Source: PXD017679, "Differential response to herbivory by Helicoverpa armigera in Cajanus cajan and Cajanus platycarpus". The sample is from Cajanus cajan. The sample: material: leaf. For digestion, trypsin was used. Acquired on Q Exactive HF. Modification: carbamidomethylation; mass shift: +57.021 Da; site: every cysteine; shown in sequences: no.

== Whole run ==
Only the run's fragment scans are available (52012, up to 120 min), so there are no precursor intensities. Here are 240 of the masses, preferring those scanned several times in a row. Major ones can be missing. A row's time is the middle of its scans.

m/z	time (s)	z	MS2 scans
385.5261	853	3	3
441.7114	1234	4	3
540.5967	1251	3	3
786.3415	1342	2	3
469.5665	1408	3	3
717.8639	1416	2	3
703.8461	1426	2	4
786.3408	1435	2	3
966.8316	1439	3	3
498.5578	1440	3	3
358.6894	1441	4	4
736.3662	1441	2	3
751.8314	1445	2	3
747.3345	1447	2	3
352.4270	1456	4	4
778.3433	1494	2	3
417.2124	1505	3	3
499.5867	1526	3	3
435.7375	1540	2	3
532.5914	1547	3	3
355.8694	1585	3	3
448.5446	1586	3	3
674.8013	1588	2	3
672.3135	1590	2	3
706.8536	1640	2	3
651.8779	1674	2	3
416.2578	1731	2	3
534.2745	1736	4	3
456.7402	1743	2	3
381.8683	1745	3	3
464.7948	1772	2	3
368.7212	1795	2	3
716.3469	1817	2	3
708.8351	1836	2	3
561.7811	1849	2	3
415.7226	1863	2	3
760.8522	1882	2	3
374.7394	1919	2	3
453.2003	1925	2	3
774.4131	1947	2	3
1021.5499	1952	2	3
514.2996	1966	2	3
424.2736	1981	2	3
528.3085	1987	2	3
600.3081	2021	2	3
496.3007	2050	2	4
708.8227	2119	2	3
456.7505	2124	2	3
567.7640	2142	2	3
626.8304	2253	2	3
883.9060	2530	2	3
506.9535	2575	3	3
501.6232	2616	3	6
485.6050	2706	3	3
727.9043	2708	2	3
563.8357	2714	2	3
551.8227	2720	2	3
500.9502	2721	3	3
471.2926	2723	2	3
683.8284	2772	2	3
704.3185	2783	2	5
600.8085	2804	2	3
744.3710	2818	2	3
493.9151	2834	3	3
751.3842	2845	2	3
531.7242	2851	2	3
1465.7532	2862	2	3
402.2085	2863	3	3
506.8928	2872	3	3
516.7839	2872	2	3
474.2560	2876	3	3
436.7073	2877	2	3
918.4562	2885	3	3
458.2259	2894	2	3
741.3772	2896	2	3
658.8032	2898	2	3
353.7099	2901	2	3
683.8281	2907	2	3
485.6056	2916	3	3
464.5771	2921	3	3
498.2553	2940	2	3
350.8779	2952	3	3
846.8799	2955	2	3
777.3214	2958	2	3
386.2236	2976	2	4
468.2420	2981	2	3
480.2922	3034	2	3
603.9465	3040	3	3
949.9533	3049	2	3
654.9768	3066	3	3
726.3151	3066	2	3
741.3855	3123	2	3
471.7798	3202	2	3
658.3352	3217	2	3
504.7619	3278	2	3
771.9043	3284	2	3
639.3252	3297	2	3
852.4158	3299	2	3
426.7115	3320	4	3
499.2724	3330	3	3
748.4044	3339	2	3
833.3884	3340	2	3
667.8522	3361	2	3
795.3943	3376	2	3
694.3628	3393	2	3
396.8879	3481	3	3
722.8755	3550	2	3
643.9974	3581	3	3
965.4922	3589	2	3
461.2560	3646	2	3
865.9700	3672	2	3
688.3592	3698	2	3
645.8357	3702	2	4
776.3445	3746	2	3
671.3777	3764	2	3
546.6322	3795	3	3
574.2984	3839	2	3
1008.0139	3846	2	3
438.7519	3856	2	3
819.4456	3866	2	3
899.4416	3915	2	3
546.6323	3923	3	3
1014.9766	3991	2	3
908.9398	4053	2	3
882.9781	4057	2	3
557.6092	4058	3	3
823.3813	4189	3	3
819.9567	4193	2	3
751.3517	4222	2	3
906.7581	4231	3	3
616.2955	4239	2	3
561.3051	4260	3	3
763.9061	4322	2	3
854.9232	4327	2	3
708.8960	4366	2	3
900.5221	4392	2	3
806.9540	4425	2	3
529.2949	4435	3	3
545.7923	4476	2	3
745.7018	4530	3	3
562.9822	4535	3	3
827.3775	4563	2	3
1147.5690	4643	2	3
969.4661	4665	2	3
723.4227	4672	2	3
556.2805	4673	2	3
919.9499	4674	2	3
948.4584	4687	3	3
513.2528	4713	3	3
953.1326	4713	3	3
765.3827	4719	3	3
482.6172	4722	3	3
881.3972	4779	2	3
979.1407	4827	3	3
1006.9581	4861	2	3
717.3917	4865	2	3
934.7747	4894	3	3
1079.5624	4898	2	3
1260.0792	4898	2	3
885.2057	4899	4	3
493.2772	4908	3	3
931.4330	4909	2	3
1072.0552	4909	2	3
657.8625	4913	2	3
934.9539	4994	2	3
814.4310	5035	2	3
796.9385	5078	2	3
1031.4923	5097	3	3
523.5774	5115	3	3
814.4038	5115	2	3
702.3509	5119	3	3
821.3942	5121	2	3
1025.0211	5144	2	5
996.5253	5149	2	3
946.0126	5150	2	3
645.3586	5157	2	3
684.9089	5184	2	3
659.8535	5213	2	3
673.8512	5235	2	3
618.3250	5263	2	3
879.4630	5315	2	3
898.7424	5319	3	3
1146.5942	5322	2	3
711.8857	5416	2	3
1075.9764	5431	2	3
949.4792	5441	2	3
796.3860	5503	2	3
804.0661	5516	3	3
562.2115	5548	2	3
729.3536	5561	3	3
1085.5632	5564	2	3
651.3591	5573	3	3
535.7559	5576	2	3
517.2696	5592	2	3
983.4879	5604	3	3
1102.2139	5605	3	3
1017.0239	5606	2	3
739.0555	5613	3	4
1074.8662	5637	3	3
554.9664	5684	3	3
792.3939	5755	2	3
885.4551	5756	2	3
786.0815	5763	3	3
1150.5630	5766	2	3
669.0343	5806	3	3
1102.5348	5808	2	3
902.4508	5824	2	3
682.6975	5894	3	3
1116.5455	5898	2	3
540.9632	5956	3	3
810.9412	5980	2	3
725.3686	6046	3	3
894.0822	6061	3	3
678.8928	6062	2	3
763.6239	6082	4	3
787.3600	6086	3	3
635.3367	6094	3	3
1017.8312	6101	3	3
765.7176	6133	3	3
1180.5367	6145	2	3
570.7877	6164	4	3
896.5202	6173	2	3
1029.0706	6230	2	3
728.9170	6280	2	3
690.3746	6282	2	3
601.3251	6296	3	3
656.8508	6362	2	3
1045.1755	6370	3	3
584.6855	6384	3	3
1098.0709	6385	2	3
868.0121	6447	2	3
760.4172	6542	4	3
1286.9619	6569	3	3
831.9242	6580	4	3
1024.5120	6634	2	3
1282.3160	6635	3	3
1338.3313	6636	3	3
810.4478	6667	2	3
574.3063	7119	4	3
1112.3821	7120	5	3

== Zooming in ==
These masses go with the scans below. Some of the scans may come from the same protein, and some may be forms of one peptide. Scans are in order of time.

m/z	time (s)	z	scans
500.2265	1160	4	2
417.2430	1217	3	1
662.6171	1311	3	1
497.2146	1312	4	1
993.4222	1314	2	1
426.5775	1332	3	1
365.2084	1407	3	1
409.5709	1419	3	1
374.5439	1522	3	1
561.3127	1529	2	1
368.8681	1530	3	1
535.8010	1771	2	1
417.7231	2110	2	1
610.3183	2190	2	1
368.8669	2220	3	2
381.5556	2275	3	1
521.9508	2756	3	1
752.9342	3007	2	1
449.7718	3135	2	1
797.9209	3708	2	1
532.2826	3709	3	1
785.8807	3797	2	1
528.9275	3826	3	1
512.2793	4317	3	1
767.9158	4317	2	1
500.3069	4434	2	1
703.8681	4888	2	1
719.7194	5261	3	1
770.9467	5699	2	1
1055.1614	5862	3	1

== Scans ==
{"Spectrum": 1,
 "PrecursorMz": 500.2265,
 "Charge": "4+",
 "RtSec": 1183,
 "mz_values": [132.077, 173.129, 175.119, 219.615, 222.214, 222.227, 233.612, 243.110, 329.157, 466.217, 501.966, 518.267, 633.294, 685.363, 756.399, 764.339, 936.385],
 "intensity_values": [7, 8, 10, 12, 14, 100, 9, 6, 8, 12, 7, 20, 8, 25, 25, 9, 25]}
Possible peptides:
1. GRDHTVSATHGDMDQNTR | 90%
Annotated peaks: 175.119 -> y1, 233.612 -> b4^2+, 329.157 -> b3, 466.217 -> b4, 518.267 -> y4, 633.294 -> y5, 764.339 -> y6, 936.385 -> y8

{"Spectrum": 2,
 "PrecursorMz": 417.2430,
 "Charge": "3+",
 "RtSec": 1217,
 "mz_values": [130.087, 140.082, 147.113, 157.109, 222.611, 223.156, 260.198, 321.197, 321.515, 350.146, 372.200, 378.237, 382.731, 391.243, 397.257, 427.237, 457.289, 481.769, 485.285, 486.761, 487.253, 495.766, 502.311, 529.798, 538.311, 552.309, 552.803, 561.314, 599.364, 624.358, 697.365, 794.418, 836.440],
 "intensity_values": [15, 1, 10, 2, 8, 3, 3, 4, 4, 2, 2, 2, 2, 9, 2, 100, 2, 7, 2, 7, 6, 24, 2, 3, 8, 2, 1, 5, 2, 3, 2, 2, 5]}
Possible peptides:
1. RQSLRPDHIK | 99%
Annotated peaks: 130.087 -> y1-NH3, 147.113 -> y1, 260.198 -> y2, 321.197 -> b5^2+, 350.146 -> internal-PDH, 372.200 -> b3, 397.257 -> y3, 427.237 -> b7^2+, 457.289 -> a4, 485.285 -> b4, 486.761 -> b8-H2O^2+, 487.253 -> b8-NH3^2+, 495.766 -> b8^2+, 538.311 -> y9-H2O^2+, 552.309 -> b9^2+, 624.358 -> b5-NH3, 836.440 -> b7-NH3

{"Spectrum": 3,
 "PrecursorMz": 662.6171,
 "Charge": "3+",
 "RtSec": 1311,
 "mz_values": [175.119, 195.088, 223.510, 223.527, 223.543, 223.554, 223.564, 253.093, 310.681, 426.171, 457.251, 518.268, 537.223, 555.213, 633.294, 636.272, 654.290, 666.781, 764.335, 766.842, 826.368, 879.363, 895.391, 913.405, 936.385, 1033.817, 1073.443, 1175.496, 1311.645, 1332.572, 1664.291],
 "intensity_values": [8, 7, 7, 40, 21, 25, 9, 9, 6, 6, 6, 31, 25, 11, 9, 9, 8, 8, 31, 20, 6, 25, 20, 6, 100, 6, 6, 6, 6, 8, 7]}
Possible peptides:
1. SNDHTVSATHGDMDQNTR | 99%
Annotated peaks: 175.119 -> y1, 195.088 -> internal-HG, 253.093 -> internal-DH, 518.268 -> y4, 537.223 -> y9^2+, 555.213 -> b5, 633.294 -> y5, 636.272 -> b6-H2O, 654.290 -> b6, 666.781 -> y12^2+, 764.335 -> y6, 766.842 -> y14^2+, 826.368 -> y15-H2O^2+, 879.363 -> y7, 895.391 -> b9-H2O, 913.405 -> b9, 936.385 -> y8, 1073.443 -> y9, 1332.572 -> y12

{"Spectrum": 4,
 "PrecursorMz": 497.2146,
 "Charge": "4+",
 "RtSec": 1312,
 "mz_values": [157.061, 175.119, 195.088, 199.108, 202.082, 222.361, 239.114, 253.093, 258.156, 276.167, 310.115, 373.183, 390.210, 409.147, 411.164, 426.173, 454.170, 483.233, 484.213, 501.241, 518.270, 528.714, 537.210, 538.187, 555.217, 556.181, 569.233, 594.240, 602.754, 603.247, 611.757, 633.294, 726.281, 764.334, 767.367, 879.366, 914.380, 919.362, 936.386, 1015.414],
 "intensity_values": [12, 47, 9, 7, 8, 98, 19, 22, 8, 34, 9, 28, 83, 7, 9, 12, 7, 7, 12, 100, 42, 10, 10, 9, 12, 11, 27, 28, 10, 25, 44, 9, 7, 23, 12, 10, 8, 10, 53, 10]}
Same neutral mass as scan 3, in a different charge state and at about the same time. Recurring here: that scan's b5, y1, y4, y5, y6, y7 and y8.
Possible peptides:
1. SNDHTVSATHGDMDQNTR | 99%
Annotated peaks: 175.119 -> y1, 195.088 -> internal-HG, 202.082 -> b2, 239.114 -> internal-HT, 253.093 -> internal-DH, 258.156 -> y2-H2O, 276.167 -> y2, 310.115 -> internal-HGD, 373.183 -> y3-NH3, 390.210 -> y3, 411.164 -> internal-THGD, 426.173 -> a4, 454.170 -> b4, 501.241 -> y4-NH3, 518.270 -> y4, 528.714 -> y9-NH3^2+, 537.210 -> b5-H2O, 538.187 -> b5-NH3, 555.217 -> b5, 602.754 -> b12-H2O^2+, 603.247 -> b12-NH3^2+, 611.757 -> b12^2+, 633.294 -> y5, 726.281 -> b14-NH3^2+, 764.334 -> y6, 879.366 -> y7, 919.362 -> y8-NH3, 936.386 -> y8

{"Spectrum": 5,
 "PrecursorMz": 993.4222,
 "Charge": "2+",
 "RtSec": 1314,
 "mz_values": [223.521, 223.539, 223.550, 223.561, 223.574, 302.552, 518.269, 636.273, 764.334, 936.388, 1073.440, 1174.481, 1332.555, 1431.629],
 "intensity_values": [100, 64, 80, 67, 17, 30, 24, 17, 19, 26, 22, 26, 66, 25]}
The same neutral mass as scan 3, at another charge and at about the same time. Recurring here: that scan's y4, y6, y8, y9 and y12.
Possible peptides:
1. SNDHTVSATHGDMDQNTR | 90%
Annotated peaks: 518.269 -> y4, 636.273 -> b6-H2O, 764.334 -> y6, 936.388 -> y8, 1073.440 -> y9, 1174.481 -> y10, 1332.555 -> y12, 1431.629 -> y13

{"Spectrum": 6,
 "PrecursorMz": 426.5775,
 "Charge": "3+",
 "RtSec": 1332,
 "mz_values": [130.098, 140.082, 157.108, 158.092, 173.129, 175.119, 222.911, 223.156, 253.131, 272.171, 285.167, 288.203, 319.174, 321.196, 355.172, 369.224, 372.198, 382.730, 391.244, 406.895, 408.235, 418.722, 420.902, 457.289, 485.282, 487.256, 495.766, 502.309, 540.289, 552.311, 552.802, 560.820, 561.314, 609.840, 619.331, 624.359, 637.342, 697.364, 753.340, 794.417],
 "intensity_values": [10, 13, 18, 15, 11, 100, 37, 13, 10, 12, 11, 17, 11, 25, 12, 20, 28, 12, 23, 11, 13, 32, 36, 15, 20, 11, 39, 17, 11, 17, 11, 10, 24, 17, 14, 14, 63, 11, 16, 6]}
Possible peptides:
1. RQSLRPDHIR | 99%
Annotated peaks: 157.108 -> y1-H2O, 158.092 -> y1-NH3, 175.119 -> y1, 285.167 -> b2, 288.203 -> y2, 319.174 -> y5^2+, 321.196 -> b5^2+, 355.172 -> b3-NH3, 372.198 -> b3, 408.235 -> y3-NH3, 418.722 -> b7-NH3^2+, 420.902 -> precursor-NH3^3+, 457.289 -> a4, 485.282 -> b4, 487.256 -> b8-NH3^2+, 495.766 -> b8^2+, 540.289 -> y4, 552.311 -> b9^2+, 552.802 -> y9-NH3^2+, 561.314 -> y9^2+, 619.331 -> y5-H2O, 624.359 -> b5-NH3, 637.342 -> y5

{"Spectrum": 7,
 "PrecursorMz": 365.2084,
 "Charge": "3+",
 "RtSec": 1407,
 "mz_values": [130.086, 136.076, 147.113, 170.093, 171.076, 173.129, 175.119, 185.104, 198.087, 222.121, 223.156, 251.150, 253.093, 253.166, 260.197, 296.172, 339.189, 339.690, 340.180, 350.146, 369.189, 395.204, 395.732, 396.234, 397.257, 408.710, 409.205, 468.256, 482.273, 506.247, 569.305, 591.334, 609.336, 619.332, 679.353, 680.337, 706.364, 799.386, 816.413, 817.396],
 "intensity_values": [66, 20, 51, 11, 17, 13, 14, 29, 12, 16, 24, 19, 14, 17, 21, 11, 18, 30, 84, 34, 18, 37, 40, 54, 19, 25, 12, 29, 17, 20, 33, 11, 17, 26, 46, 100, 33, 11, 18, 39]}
Compared with scan 2, the neutral mass is about 156.10 Da lighter. The peaks in common include that scan's y1, y2 and y3.
Possible peptides:
1. QSLRPDHIK | 99%
Annotated peaks: 130.086 -> y1-NH3, 147.113 -> y1, 198.087 -> b2-H2O, 223.156 -> internal-HI-CO, 251.150 -> internal-HI, 253.093 -> internal-DH, 260.197 -> y2, 296.172 -> y5-H2O^2+, 340.180 -> b6-H2O^2+, 350.146 -> internal-PDH, 369.189 -> internal-RPD, 397.257 -> y3, 408.710 -> b7-H2O^2+, 409.205 -> b7-NH3^2+, 468.256 -> b4-NH3, 482.273 -> internal-LRPD, 506.247 -> internal-RPDH, 591.334 -> y5-H2O, 609.336 -> y5, 679.353 -> b6-H2O, 680.337 -> b6-NH3, 816.413 -> b7-H2O, 817.396 -> b7-NH3

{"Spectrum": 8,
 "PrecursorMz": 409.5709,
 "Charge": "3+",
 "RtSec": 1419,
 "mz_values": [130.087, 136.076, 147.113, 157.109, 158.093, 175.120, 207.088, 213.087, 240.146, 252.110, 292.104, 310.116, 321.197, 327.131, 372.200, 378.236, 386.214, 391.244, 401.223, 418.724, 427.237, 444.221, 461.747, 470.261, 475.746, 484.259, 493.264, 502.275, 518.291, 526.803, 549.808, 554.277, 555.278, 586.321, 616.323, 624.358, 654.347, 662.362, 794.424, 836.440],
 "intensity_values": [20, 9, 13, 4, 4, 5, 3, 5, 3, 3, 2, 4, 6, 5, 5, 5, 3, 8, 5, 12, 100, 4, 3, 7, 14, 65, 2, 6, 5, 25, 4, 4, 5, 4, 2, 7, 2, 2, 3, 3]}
Possible peptides:
1. RQSLRPDNIK | 99%
Annotated peaks: 130.087 -> y1-NH3, 147.113 -> y1, 213.087 -> internal-PD, 321.197 -> b5^2+, 327.131 -> internal-PDN, 372.200 -> b3, 418.724 -> b7-NH3^2+, 427.237 -> b7^2+, 475.746 -> b8-NH3^2+, 484.259 -> b8^2+, 526.803 -> y9-H2O^2+, 586.321 -> y5, 624.358 -> b5-NH3, 836.440 -> b7-NH3

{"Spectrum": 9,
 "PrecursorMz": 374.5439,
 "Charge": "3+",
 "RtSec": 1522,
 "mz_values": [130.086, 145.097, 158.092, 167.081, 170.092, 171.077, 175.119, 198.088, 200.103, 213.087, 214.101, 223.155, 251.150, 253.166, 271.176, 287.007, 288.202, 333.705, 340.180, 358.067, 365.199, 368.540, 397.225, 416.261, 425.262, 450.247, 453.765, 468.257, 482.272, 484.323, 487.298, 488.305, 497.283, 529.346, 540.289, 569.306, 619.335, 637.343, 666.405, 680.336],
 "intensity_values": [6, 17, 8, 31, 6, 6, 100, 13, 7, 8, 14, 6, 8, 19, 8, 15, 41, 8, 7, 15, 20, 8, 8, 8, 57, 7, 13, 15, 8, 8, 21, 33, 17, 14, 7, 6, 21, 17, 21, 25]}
Against scan 6, this peptide measures about 156.10 Da lighter. Recurring here: scan 6's y1, y2, y4 and y5.
Possible peptides:
1. QSLRPDHIR | 99%
Annotated peaks: 158.092 -> y1-NH3, 175.119 -> y1, 198.088 -> b2-H2O, 213.087 -> internal-PD, 223.155 -> internal-HI-CO, 251.150 -> internal-HI, 271.176 -> y2-NH3, 288.202 -> y2, 340.180 -> b6-H2O^2+, 368.540 -> precursor-H2O^3+, 397.225 -> y6^2+, 425.262 -> y3, 453.765 -> y7^2+, 468.257 -> b4-NH3, 482.272 -> internal-LRPD, 497.283 -> y8^2+, 540.289 -> y4, 619.335 -> y5-H2O, 637.343 -> y5, 680.336 -> b6-NH3

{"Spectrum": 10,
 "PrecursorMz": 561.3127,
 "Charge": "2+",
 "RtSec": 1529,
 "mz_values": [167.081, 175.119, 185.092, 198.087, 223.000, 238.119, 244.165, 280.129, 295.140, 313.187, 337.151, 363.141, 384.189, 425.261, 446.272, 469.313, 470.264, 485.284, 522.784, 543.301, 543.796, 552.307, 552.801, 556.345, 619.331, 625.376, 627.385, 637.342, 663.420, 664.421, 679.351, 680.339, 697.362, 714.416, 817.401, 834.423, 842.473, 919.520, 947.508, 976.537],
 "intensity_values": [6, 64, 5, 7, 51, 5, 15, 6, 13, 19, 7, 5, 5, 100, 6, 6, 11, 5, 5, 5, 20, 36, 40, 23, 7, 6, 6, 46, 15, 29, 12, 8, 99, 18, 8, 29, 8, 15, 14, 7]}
The same neutral mass as scan 9, at another charge and at about the same time. Shared peaks include that scan's y1, y3 and y5.
Possible peptides:
1. QSLRPDHIR | 98%
Annotated peaks: 175.119 -> y1, 198.087 -> b2-H2O, 425.261 -> y3, 485.284 -> b4, 552.307 -> precursor-H2O^2+, 552.801 -> precursor-NH3^2+, 619.331 -> y5-H2O, 637.342 -> y5, 679.351 -> b6-H2O, 680.339 -> b6-NH3, 697.362 -> b6, 817.401 -> b7-NH3, 834.423 -> b7, 947.508 -> b8, 976.537 -> y8-NH3

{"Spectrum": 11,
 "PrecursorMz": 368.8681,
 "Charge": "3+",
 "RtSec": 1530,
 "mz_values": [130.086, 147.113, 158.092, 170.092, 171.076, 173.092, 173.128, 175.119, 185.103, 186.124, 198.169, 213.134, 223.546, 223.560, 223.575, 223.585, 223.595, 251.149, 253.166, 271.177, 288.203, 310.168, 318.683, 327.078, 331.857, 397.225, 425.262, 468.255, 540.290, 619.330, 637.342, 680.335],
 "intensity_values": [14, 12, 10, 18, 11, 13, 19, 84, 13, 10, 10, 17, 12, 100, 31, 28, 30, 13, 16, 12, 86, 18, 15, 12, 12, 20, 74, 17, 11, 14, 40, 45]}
Against scan 9, this peptide measures about 17.03 Da lighter. The peaks in common include that scan's y1, y2, y3, y4, y5 and y6^2+.
Possible peptides:
1. [Gln->pyro-Glu]-QSLRPDHIR | 99%
Annotated peaks: 158.092 -> y1-NH3, 171.076 -> a2, 175.119 -> y1, 213.134 -> y3^2+, 251.149 -> internal-HI, 271.177 -> y2-NH3, 288.203 -> y2, 310.168 -> y5-H2O^2+, 331.857 -> y8^3+, 397.225 -> y6^2+, 425.262 -> y3, 468.255 -> b4, 540.290 -> y4, 619.330 -> y5-H2O, 637.342 -> y5, 680.335 -> b6

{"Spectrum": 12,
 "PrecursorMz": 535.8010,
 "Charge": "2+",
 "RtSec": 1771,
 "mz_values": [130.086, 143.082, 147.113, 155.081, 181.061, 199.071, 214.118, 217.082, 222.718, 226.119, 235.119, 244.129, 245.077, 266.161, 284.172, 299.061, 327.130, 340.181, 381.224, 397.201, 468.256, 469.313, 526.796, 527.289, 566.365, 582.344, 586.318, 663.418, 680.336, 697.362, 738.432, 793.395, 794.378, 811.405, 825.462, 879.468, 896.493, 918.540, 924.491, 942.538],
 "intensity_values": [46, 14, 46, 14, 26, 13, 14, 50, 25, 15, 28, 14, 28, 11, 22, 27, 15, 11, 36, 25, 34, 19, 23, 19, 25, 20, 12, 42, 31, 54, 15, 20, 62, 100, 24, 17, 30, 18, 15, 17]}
Possible peptides:
1. QSLRPDNIK | 99%
Annotated peaks: 130.086 -> y1-NH3, 147.113 -> y1, 199.071 -> b2-NH3, 327.130 -> internal-PDN, 340.181 -> b6-H2O^2+, 397.201 -> b7-H2O^2+, 468.256 -> b4-NH3, 526.796 -> precursor-H2O^2+, 527.289 -> precursor-NH3^2+, 586.318 -> y5, 680.336 -> b6-NH3, 697.362 -> b6, 793.395 -> b7-H2O, 794.378 -> b7-NH3, 811.405 -> b7, 896.493 -> a8, 924.491 -> b8, 942.538 -> y8

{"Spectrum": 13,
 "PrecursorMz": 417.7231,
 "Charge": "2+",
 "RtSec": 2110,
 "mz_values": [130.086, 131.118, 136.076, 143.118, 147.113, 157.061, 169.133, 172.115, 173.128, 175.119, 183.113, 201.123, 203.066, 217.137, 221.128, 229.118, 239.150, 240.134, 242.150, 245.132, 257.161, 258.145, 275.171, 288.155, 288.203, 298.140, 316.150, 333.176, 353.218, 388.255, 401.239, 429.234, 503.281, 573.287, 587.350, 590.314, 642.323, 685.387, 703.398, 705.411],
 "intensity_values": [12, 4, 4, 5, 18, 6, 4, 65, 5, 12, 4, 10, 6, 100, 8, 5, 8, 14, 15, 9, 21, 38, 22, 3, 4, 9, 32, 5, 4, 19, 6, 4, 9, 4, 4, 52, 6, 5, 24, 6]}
Possible peptides:
1. MLSDIQK | 99%
Annotated peaks: 130.086 -> y1-NH3, 147.113 -> y1, 173.128 -> internal-LS-CO, 183.113 -> internal-LS-H2O, 201.123 -> internal-LS, 203.066 -> internal-SD, 217.137 -> a2, 229.118 -> internal-DI, 242.150 -> internal-IQ, 245.132 -> b2, 257.161 -> y2-H2O, 258.145 -> y2-NH3, 275.171 -> y2, 298.140 -> internal-LSD-H2O, 316.150 -> internal-LSD, 388.255 -> y3, 429.234 -> internal-LSDI, 503.281 -> y4, 573.287 -> y5-NH3, 590.314 -> y5, 685.387 -> y6-H2O, 703.398 -> y6

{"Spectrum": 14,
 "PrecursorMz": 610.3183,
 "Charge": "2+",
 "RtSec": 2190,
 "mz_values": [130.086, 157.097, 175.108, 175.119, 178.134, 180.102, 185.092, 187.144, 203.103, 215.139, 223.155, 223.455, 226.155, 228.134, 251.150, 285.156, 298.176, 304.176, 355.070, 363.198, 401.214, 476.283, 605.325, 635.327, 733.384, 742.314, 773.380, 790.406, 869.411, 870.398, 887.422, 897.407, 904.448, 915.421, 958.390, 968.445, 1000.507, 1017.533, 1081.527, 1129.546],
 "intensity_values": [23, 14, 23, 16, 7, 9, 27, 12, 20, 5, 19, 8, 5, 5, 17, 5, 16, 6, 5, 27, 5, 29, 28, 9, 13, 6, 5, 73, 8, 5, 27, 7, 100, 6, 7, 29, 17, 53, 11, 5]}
Possible peptides:
1. TTLNGQE[Methyl]VSTR | 50%
Annotated peaks: 175.108 -> a2, 175.119 -> y1, 185.092 -> b2-H2O, 187.144 -> internal-TL-CO, 203.103 -> b2, 215.139 -> internal-TL, 228.134 -> internal-LN, 285.156 -> internal-LNG, 298.176 -> b3-H2O, 363.198 -> y3, 605.325 -> y5, 733.384 -> y6, 773.380 -> y7-NH3, 790.406 -> y7, 887.422 -> y8-NH3, 904.448 -> y8, 1000.507 -> y9-NH3, 1017.533 -> y9

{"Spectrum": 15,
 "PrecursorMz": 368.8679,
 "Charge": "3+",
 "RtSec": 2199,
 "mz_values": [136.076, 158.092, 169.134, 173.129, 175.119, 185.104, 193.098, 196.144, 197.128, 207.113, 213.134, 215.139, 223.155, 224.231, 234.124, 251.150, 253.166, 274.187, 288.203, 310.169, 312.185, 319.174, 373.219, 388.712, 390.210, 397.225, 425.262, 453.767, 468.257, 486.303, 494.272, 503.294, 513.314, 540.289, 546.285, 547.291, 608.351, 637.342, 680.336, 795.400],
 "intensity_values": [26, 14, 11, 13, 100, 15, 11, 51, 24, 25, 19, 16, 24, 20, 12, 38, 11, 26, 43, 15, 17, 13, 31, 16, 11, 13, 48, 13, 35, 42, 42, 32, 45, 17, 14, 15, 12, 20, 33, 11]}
Same precursor as scan 11, but 11 min later. Shared peaks include scan 11's b6, y1, y2, y3, y3^2+, y4, y5 and y6^2+.
Possible peptides:
1. [Gln->pyro-Glu]-QSLRPDHIR | 99%
Annotated peaks: 158.092 -> y1-NH3, 175.119 -> y1, 213.134 -> y3^2+, 223.155 -> internal-HI-CO, 251.150 -> internal-HI, 288.203 -> y2, 310.169 -> y5-H2O^2+, 319.174 -> y5^2+, 388.712 -> y6-NH3^2+, 397.225 -> y6^2+, 425.262 -> y3, 453.767 -> y7^2+, 468.257 -> b4, 540.289 -> y4, 637.342 -> y5, 680.336 -> b6

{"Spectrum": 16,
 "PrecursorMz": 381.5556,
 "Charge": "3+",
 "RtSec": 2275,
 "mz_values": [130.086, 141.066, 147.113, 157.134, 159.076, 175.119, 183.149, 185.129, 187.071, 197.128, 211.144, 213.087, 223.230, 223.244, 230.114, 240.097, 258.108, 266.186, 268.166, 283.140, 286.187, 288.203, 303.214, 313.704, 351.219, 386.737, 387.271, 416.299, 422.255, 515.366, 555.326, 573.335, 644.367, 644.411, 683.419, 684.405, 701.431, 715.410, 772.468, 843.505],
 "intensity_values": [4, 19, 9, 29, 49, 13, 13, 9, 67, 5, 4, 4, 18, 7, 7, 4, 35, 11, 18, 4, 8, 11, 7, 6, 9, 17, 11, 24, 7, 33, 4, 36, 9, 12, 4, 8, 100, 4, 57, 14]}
Possible peptides:
1. LADAAGEVIRK | 99%
Annotated peaks: 130.086 -> y1-NH3, 147.113 -> y1, 157.134 -> a2, 159.076 -> internal-AD-CO, 185.129 -> b2, 187.071 -> internal-AD, 258.108 -> internal-ADA, 286.187 -> y2-NH3, 303.214 -> y2, 313.704 -> y5-H2O^2+, 351.219 -> y6^2+, 386.737 -> y7^2+, 416.299 -> y3, 422.255 -> y8^2+, 515.366 -> y4, 644.411 -> y5, 683.419 -> y6-H2O, 684.405 -> y6-NH3, 701.431 -> y6, 772.468 -> y7, 843.505 -> y8

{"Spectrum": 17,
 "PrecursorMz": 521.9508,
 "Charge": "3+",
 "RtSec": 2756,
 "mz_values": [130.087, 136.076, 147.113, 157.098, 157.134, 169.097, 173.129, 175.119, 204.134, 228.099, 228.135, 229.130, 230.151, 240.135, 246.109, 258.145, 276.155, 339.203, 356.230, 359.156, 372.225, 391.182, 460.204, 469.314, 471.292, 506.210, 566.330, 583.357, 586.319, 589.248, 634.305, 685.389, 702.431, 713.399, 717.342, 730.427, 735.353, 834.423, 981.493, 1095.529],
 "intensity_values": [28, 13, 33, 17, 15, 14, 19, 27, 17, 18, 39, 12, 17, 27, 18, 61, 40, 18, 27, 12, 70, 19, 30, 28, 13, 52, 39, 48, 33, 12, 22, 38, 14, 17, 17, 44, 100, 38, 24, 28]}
Possible peptides:
1. KGVAINFVTKDDEK | 99%
Annotated peaks: 130.087 -> y1-NH3, 147.113 -> y1, 157.098 -> internal-GV, 169.097 -> b2-NH3, 228.135 -> internal-IN, 230.151 -> internal-TK, 258.145 -> y2-H2O, 276.155 -> y2, 339.203 -> b4-NH3, 356.230 -> b4, 359.156 -> internal-KDD, 391.182 -> y3, 460.204 -> internal-TKDD, 469.314 -> b5, 506.210 -> y4, 566.330 -> b6-NH3, 583.357 -> b6, 634.305 -> y5, 702.431 -> a7, 713.399 -> b7-NH3, 717.342 -> y6-H2O, 730.427 -> b7, 735.353 -> y6, 834.423 -> y7, 981.493 -> y8, 1095.529 -> y9

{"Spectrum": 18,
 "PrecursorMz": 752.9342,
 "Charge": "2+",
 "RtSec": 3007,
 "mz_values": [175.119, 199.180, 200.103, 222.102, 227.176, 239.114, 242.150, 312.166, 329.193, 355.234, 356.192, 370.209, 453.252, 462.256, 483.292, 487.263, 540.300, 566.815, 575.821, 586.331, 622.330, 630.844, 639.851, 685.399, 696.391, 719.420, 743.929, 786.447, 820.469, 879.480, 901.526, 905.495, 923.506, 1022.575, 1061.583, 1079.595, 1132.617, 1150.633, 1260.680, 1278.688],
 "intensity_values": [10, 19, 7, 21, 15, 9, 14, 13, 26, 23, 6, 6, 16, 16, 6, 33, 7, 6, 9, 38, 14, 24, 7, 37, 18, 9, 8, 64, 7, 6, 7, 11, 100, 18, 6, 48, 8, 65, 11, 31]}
Possible peptides:
1. ILQAGVHTVVGTPGR | 99%
Annotated peaks: 175.119 -> y1, 199.180 -> a2, 200.103 -> internal-QA, 227.176 -> b2, 239.114 -> internal-HT, 242.150 -> internal-LQ, 312.166 -> y3-NH3, 329.193 -> y3, 355.234 -> b3, 356.192 -> internal-QAGV, 370.209 -> internal-LQAG, 453.252 -> y9-H2O^2+, 462.256 -> y9^2+, 483.292 -> b5, 487.263 -> y5, 540.300 -> y11^2+, 566.815 -> y12-H2O^2+, 575.821 -> y12^2+, 586.331 -> y6, 630.844 -> y13-H2O^2+, 639.851 -> y13^2+, 685.399 -> y7, 696.391 -> y14^2+, 719.420 -> b7, 743.929 -> precursor-H2O^2+, 786.447 -> y8, 820.469 -> b8, 901.526 -> b9-H2O, 905.495 -> y9-H2O, 923.506 -> y9, 1022.575 -> y10, 1061.583 -> y11-H2O, 1079.595 -> y11, 1132.617 -> y12-H2O, 1150.633 -> y12, 1260.680 -> y13-H2O, 1278.688 -> y13

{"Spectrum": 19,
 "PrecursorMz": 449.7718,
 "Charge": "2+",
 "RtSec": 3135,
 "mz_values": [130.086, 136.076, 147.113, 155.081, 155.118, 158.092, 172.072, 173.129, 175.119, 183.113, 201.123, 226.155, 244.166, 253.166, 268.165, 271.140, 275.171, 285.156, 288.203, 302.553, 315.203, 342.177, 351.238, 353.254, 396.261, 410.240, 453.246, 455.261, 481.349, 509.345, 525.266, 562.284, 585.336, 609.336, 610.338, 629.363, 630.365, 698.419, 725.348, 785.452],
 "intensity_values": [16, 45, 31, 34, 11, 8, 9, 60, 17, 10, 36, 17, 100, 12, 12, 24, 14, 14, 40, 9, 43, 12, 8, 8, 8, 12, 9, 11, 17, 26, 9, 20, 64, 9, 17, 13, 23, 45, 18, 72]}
Possible peptides:
1. LSLGNVAPK | 99%
Annotated peaks: 130.086 -> y1-NH3, 147.113 -> y1, 172.072 -> internal-GN, 173.129 -> a2, 183.113 -> b2-H2O, 201.123 -> b2, 226.155 -> y2-H2O, 244.166 -> y2, 268.165 -> internal-VAP, 271.140 -> internal-GNV, 285.156 -> internal-LGN, 315.203 -> y3, 342.177 -> internal-GNVA, 585.336 -> y6, 698.419 -> y7, 785.452 -> y8
Likely also present: KGPLIIYGTEGAK/3 at m/z 449.59, with 275.171 -> y3, 396.261 -> b4, 509.345 -> b5, 562.284 -> y6, 725.348 -> y7

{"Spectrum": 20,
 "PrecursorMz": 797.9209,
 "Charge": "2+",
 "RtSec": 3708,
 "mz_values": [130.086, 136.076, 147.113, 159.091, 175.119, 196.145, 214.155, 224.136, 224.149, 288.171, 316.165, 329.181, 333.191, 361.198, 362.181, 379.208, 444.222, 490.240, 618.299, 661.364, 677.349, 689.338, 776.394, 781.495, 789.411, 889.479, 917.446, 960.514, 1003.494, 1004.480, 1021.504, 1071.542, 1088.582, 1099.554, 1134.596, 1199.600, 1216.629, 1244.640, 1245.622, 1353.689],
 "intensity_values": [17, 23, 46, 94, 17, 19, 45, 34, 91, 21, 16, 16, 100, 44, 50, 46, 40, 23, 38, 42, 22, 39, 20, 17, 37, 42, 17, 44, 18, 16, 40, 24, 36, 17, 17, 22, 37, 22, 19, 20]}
Possible peptides:
1. QIHQQALDSLQWK | 99%
Annotated peaks: 130.086 -> y1-NH3, 147.113 -> y1, 159.091 -> immonium W, 214.155 -> a2, 224.136 -> b2-H2O, 316.165 -> y2-NH3, 329.181 -> internal-SLQ, 333.191 -> y2, 361.198 -> b3-H2O, 362.181 -> b3-NH3, 379.208 -> b3, 444.222 -> y3-NH3, 490.240 -> b4-NH3, 618.299 -> b5-NH3, 661.364 -> y5, 677.349 -> y11^2+, 689.338 -> b6-NH3, 776.394 -> y6, 789.411 -> precursor-NH3^2+, 889.479 -> y7, 917.446 -> b8-NH3, 960.514 -> y8, 1003.494 -> b9-H2O, 1004.480 -> b9-NH3, 1021.504 -> b9, 1071.542 -> y9-NH3, 1088.582 -> y9, 1134.596 -> b10, 1199.600 -> y10-NH3, 1216.629 -> y10, 1244.640 -> b11-H2O, 1245.622 -> b11-NH3, 1353.689 -> y11

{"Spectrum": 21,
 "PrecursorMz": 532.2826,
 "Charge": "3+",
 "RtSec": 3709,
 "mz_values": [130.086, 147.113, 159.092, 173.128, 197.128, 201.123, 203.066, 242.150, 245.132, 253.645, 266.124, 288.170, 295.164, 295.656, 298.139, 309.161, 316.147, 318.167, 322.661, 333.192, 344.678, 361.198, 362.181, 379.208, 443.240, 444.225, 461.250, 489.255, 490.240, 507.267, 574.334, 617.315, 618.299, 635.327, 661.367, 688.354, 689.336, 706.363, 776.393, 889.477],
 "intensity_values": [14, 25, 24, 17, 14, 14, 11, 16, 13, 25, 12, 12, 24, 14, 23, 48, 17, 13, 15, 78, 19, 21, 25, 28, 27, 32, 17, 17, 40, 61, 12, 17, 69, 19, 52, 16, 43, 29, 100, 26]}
The same neutral mass as scan 20, in a different charge state and at about the same time. Recurring here: that scan's b3, y1, y2, y5, y6 and y7.
Possible peptides:
1. QIHQQALDSLQWK | 99%
Annotated peaks: 130.086 -> y1-NH3, 147.113 -> y1, 159.092 -> immonium W, 173.128 -> internal-SL-CO, 201.123 -> internal-SL, 203.066 -> internal-DS, 242.150 -> b2, 245.132 -> b4-H2O^2+, 266.124 -> internal-HQ, 309.161 -> b5-H2O^2+, 318.167 -> b5^2+, 333.192 -> y2, 344.678 -> b6-H2O^2+, 361.198 -> b3-H2O, 362.181 -> b3-NH3, 379.208 -> b3, 443.240 -> y3-H2O, 444.225 -> y3-NH3, 461.250 -> y3, 489.255 -> b4-H2O, 490.240 -> b4-NH3, 507.267 -> b4, 574.334 -> y4, 617.315 -> b5-H2O, 618.299 -> b5-NH3, 635.327 -> b5, 661.367 -> y5, 688.354 -> b6-H2O, 689.336 -> b6-NH3, 706.363 -> b6, 776.393 -> y6, 889.477 -> y7

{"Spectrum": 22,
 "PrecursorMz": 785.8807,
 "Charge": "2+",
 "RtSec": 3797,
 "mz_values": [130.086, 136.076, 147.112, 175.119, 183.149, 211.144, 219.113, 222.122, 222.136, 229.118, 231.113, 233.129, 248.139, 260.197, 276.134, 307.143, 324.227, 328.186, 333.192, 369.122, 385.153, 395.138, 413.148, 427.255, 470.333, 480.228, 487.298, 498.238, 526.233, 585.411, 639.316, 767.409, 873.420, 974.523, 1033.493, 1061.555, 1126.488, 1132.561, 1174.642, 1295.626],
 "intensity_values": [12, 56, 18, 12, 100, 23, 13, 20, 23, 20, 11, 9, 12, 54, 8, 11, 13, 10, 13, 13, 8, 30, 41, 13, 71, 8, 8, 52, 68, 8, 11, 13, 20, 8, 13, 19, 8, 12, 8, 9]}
Possible peptides:
1. QFYVNVDKEDWK | 90%
Annotated peaks: 130.086 -> y1-NH3, 136.076 -> immonium Y, 147.112 -> y1, 248.139 -> a2, 276.134 -> b2, 333.192 -> y2, 639.316 -> y10-H2O^2+, 1033.493 -> y8, 1132.561 -> y9, 1295.626 -> y10
Likely also present: YMPNHAMTPHISGTTIDAQLR/3 at m/z 785.38, with 175.119 -> y1, 487.298 -> y4, 974.523 -> y9, 1061.555 -> y10, 1174.642 -> y11

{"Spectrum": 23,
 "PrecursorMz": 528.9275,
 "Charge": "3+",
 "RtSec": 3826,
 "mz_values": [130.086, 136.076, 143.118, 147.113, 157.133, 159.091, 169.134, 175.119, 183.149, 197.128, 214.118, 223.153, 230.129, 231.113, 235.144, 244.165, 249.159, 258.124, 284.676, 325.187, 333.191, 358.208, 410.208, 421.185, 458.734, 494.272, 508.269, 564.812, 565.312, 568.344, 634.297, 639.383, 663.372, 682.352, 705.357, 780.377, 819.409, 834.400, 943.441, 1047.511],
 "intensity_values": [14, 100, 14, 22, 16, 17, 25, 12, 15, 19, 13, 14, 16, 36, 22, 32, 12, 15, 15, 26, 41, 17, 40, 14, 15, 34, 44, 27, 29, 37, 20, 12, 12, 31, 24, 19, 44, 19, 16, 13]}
Possible peptides: not identified

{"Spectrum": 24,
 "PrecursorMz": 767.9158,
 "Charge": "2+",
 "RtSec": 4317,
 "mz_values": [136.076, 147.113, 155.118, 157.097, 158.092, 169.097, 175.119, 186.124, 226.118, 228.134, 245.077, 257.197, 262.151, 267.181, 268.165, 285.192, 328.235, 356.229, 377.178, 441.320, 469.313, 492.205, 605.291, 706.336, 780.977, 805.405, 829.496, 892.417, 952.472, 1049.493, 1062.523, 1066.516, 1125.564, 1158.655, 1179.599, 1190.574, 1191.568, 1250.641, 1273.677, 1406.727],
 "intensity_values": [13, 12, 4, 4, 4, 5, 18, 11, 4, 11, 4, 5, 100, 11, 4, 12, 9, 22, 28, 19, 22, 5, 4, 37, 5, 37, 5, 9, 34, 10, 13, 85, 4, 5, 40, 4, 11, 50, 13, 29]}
Possible peptides:
1. KGVAINFVTLDDSR | 99%
Annotated peaks: 157.097 -> internal-GV, 158.092 -> y1-NH3, 169.097 -> b2-NH3, 175.119 -> y1, 186.124 -> b2, 228.134 -> internal-IN, 257.197 -> a3, 262.151 -> y2, 267.181 -> b3-H2O, 268.165 -> b3-NH3, 285.192 -> b3, 328.235 -> a4, 356.229 -> b4, 377.178 -> y3, 441.320 -> a5, 469.313 -> b5, 492.205 -> y4, 605.291 -> y5, 706.336 -> y6, 805.405 -> y7, 829.496 -> b8, 952.472 -> y8, 1049.493 -> y9-NH3, 1066.516 -> y9, 1158.655 -> b11, 1179.599 -> y10, 1250.641 -> y11, 1273.677 -> b12, 1406.727 -> y13

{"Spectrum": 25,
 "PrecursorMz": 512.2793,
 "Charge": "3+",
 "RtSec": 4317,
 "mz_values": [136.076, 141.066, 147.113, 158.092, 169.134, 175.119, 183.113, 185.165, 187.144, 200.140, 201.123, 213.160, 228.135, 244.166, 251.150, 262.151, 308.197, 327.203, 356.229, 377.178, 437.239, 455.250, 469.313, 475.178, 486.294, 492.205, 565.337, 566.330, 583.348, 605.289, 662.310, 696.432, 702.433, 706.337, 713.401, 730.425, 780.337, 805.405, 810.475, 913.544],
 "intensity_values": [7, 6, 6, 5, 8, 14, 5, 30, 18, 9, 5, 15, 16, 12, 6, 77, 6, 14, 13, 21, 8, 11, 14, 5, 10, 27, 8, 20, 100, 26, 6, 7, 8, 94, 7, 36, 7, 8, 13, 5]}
Same neutral mass as scan 24, in a different charge state and at about the same time. Shared peaks include scan 24's b5, y1, y2, y3, y4, y5, y6 and y7.
Possible peptides:
1. KGVAINFVTLDDSR | 99%
Annotated peaks: 158.092 -> y1-NH3, 175.119 -> y1, 183.113 -> internal-VT-H2O, 200.140 -> internal-IN-CO, 201.123 -> internal-VT, 228.135 -> internal-IN, 262.151 -> y2, 356.229 -> b4, 377.178 -> y3, 469.313 -> b5, 475.178 -> y4-NH3, 492.205 -> y4, 566.330 -> b6-NH3, 605.289 -> y5, 702.433 -> a7, 706.337 -> y6, 713.401 -> b7-NH3, 730.425 -> b7, 805.405 -> y7

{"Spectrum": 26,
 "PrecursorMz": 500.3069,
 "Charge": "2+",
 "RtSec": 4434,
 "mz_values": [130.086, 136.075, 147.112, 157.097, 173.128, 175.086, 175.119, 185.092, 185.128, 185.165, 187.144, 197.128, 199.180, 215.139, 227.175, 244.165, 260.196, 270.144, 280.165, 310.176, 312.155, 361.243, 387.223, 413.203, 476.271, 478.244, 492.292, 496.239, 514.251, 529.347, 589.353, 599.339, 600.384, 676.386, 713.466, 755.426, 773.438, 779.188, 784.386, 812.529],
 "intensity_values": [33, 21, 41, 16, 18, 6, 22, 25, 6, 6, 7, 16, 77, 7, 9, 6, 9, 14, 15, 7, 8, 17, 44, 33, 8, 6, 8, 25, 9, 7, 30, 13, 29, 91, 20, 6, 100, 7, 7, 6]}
Possible peptides:
1. LLPSLDTLK | 99%
Annotated peaks: 130.086 -> y1-NH3, 147.112 -> y1, 157.097 -> internal-PS-CO, 185.092 -> internal-PS, 187.144 -> internal-TL-CO, 197.128 -> internal-TL-H2O, 199.180 -> a2, 215.139 -> internal-TL, 227.175 -> b2, 260.196 -> y2, 361.243 -> y3, 387.223 -> y7^2+, 413.203 -> internal-PSLD, 476.271 -> y4, 514.251 -> internal-PSLDT, 589.353 -> y5, 676.386 -> y6, 755.426 -> y7-H2O, 773.438 -> y7

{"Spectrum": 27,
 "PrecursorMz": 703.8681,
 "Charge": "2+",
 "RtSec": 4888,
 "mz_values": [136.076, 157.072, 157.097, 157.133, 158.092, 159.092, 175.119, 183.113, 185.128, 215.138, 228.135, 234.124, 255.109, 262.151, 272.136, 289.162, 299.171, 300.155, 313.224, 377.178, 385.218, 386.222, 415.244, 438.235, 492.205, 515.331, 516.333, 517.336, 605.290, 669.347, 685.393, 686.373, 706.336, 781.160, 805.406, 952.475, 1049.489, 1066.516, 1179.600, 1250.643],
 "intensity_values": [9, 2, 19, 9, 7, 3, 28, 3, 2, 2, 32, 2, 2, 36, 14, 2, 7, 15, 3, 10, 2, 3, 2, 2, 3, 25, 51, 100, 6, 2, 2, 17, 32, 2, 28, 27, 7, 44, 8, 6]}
Compared with scan 25, this peptide measures about 128.09 Da lighter. Shared peaks include that scan's y1, y2, y3, y4, y5, y6 and y7. Shifted by that mass: scan 25's b4 to 228.135 (b3 here).
Possible peptides:
1. GVAINFVTLDDSR | 99%
Annotated peaks: 157.097 -> b2, 157.133 -> internal-AI-CO, 158.092 -> y1-NH3, 175.119 -> y1, 185.128 -> internal-AI, 215.138 -> internal-TL, 228.135 -> b3, 262.151 -> y2, 299.171 -> internal-AIN, 377.178 -> y3, 438.235 -> b5-NH3, 492.205 -> y4, 605.290 -> y5, 706.336 -> y6, 805.406 -> y7, 952.475 -> y8, 1049.489 -> y9-NH3, 1066.516 -> y9, 1179.600 -> y10, 1250.643 -> y11

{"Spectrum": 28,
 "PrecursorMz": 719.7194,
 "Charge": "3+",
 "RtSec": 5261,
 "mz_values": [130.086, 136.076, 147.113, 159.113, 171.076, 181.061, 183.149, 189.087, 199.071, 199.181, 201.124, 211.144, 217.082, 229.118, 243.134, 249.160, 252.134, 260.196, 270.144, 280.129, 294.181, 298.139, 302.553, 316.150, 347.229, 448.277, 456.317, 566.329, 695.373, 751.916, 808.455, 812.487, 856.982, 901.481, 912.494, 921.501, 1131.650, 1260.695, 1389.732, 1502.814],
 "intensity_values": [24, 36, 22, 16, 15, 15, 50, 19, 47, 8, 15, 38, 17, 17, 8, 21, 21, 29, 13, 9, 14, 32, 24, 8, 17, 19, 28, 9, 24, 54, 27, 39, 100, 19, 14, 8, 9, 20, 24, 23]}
Possible peptides:
1. ESVEPLLEEYRPPGITSLK | 99%
Annotated peaks: 130.086 -> y1-NH3, 136.076 -> immonium Y, 147.113 -> y1, 183.149 -> internal-PL-CO, 189.087 -> a2, 199.071 -> b2-H2O, 201.124 -> internal-SL, 211.144 -> internal-PL, 217.082 -> b2, 229.118 -> internal-VE, 243.134 -> internal-LE, 252.134 -> internal-PPG, 260.196 -> y2, 298.139 -> b3-H2O, 316.150 -> b3, 347.229 -> y3, 448.277 -> y4, 566.329 -> y10^2+, 695.373 -> y12^2+, 751.916 -> y13^2+, 808.455 -> y14^2+, 812.487 -> y8, 856.982 -> y15^2+, 912.494 -> y16-H2O^2+, 921.501 -> y16^2+, 1131.650 -> y10, 1260.695 -> y11, 1389.732 -> y12, 1502.814 -> y13

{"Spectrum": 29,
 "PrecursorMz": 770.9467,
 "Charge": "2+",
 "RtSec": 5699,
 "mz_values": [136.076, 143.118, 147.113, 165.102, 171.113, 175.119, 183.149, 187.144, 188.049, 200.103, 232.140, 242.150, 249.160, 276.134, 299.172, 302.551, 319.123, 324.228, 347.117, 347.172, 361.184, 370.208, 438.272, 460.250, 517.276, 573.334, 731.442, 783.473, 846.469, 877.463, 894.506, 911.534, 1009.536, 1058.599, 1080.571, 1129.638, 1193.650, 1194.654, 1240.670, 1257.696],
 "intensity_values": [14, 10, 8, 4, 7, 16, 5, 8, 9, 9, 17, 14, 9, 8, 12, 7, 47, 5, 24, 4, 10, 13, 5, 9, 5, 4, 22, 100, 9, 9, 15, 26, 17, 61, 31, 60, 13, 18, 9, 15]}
Possible peptides:
1. LGIQAFQPILVEGR | 99%
Annotated peaks: 143.118 -> a2, 171.113 -> b2, 175.119 -> y1, 200.103 -> internal-QA, 232.140 -> y2, 242.150 -> internal-IQ, 276.134 -> internal-FQ, 299.172 -> internal-GIQ, 324.228 -> internal-PIL, 347.172 -> internal-QAF, 361.184 -> y3, 370.208 -> internal-GIQA, 460.250 -> y4, 573.334 -> y5, 783.473 -> y7, 894.506 -> y8-NH3, 911.534 -> y8, 1058.599 -> y9, 1129.638 -> y10, 1240.670 -> y11-NH3, 1257.696 -> y11

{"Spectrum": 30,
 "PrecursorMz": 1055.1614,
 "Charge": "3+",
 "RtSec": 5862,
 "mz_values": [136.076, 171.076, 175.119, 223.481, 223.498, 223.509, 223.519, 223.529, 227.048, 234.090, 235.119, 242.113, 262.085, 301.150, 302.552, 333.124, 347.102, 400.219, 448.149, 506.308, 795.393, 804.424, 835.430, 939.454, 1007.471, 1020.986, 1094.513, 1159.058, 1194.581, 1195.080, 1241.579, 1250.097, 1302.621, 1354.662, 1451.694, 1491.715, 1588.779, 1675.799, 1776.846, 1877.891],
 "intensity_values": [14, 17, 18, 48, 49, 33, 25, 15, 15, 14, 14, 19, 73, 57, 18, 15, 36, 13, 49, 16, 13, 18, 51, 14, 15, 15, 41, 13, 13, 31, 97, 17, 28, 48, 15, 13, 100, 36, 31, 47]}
Possible peptides:
1. TCADLSQAYLYTTSPHLFSGDAEEAFIR | 99%
Annotated peaks: 136.076 -> immonium Y, 175.119 -> y1, 234.090 -> a2, 235.119 -> internal-PH, 262.085 -> b2, 333.124 -> b3, 347.102 -> internal-CAD, 400.219 -> internal-LSQA, 448.149 -> b4, 506.308 -> y4, 835.430 -> y7, 939.454 -> y17^2+, 1007.471 -> y9, 1020.986 -> y18^2+, 1094.513 -> y10, 1159.058 -> y20^2+, 1194.581 -> y21^2+, 1195.080 -> y21^2+ M+1, 1241.579 -> y11, 1250.097 -> y22-NH3^2+, 1354.662 -> y12, 1451.694 -> y26^2+, 1491.715 -> y13, 1588.779 -> y14, 1675.799 -> y15, 1776.846 -> y16, 1877.891 -> y17

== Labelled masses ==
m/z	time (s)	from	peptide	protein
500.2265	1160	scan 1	GRDHTVSATHGDMDQNTR	a variant or close relative of RNA helicase (A0A151SUG8)
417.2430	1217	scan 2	RQSLRPDHIK	a variant or close relative of RNA helicase (A0A151SUG8)
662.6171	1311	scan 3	SNDHTVSATHGDMDQNTR	RNA helicase (A0A151SUG8)
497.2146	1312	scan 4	SNDHTVSATHGDMDQNTR	RNA helicase (A0A151SUG8)
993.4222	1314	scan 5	SNDHTVSATHGDMDQNTR	RNA helicase (A0A151SUG8)
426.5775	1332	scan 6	RQSLRPDHIR	RNA helicase (A0A151SUG8)
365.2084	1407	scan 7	QSLRPDHIK	a variant or close relative of RNA helicase (A0A151SUG8)
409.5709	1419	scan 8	RQSLRPDNIK	a variant or close relative of RNA helicase (A0A151SUG8)
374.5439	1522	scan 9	QSLRPDHIR	RNA helicase (A0A151SUG8)
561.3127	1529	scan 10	QSLRPDHIR	RNA helicase (A0A151SUG8)
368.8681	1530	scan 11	[Gln->pyro-Glu]-QSLRPDHIR	RNA helicase (A0A151SUG8)
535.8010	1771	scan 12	QSLRPDNIK	a variant or close relative of RNA helicase (A0A151SUG8)
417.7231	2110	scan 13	MLSDIQK	RNA helicase (A0A151SUG8)
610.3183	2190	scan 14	TTLNGQE[Methyl]VSTR (only a guess)	histidinol-phosphatase (A0A151RA03), if the peptide is right
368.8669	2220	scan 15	[Gln->pyro-Glu]-QSLRPDHIR	RNA helicase (A0A151SUG8)
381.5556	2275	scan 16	LADAAGEVIRK	histidinol-phosphatase (A0A151RA03)
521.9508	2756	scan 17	KGVAINFVTKDDEK	a variant or close relative of RNA helicase (A0A151SUG8)
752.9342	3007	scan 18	ILQAGVHTVVGTPGR	RNA helicase (A0A151SUG8)
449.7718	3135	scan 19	LSLGNVAPK	Extended synaptotagmin-2 (A0A151TB43)
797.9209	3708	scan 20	QIHQQALDSLQWK	histidinol-phosphatase (A0A151RA03)
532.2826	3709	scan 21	QIHQQALDSLQWK	histidinol-phosphatase (A0A151RA03)
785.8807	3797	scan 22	QFYVNVDKEDWK	RNA helicase (A0A151SUG8)
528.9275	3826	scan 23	unknown	-
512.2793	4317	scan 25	KGVAINFVTLDDSR	RNA helicase (A0A151SUG8)
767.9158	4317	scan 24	KGVAINFVTLDDSR	RNA helicase (A0A151SUG8)
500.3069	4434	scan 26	LLPSLDTLK	Extended synaptotagmin-2 (A0A151TB43)
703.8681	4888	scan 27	GVAINFVTLDDSR	RNA helicase (A0A151SUG8)
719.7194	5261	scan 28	ESVEPLLEEYRPPGITSLK	Extended synaptotagmin-2 (A0A151TB43)
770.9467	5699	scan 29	LGIQAFQPILVEGR	rpoC1
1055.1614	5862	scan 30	TCADLSQAYLYTTSPHLFSGDAEEAFIR	histidinol-phosphatase (A0A151RA03)

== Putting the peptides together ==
- Scans 1, 2, 3, 4, 5, 6, 7, 8, 9, 10, 11, 12, 13, 15, 17, 18, 22, 24, 25 and 27: 14 peptides of RNA helicase (KK1_013809, A0A151SUG8) or of its close relatives.
- Scans 16, 20, 21 and 30: 3 peptides of histidinol-phosphatase (KK1_039528, A0A151RA03). These scans cover residues 20-30, 152-179 and 261-273 of its 273 residues. Scan 14 may belong here too.
- Scans 19, 26 and 28: 3 peptides of Extended synaptotagmin-2 (KK1_018853, A0A151TB43). These scans cover residues 94-112, 116-124 and 365-373 of its 528 residues.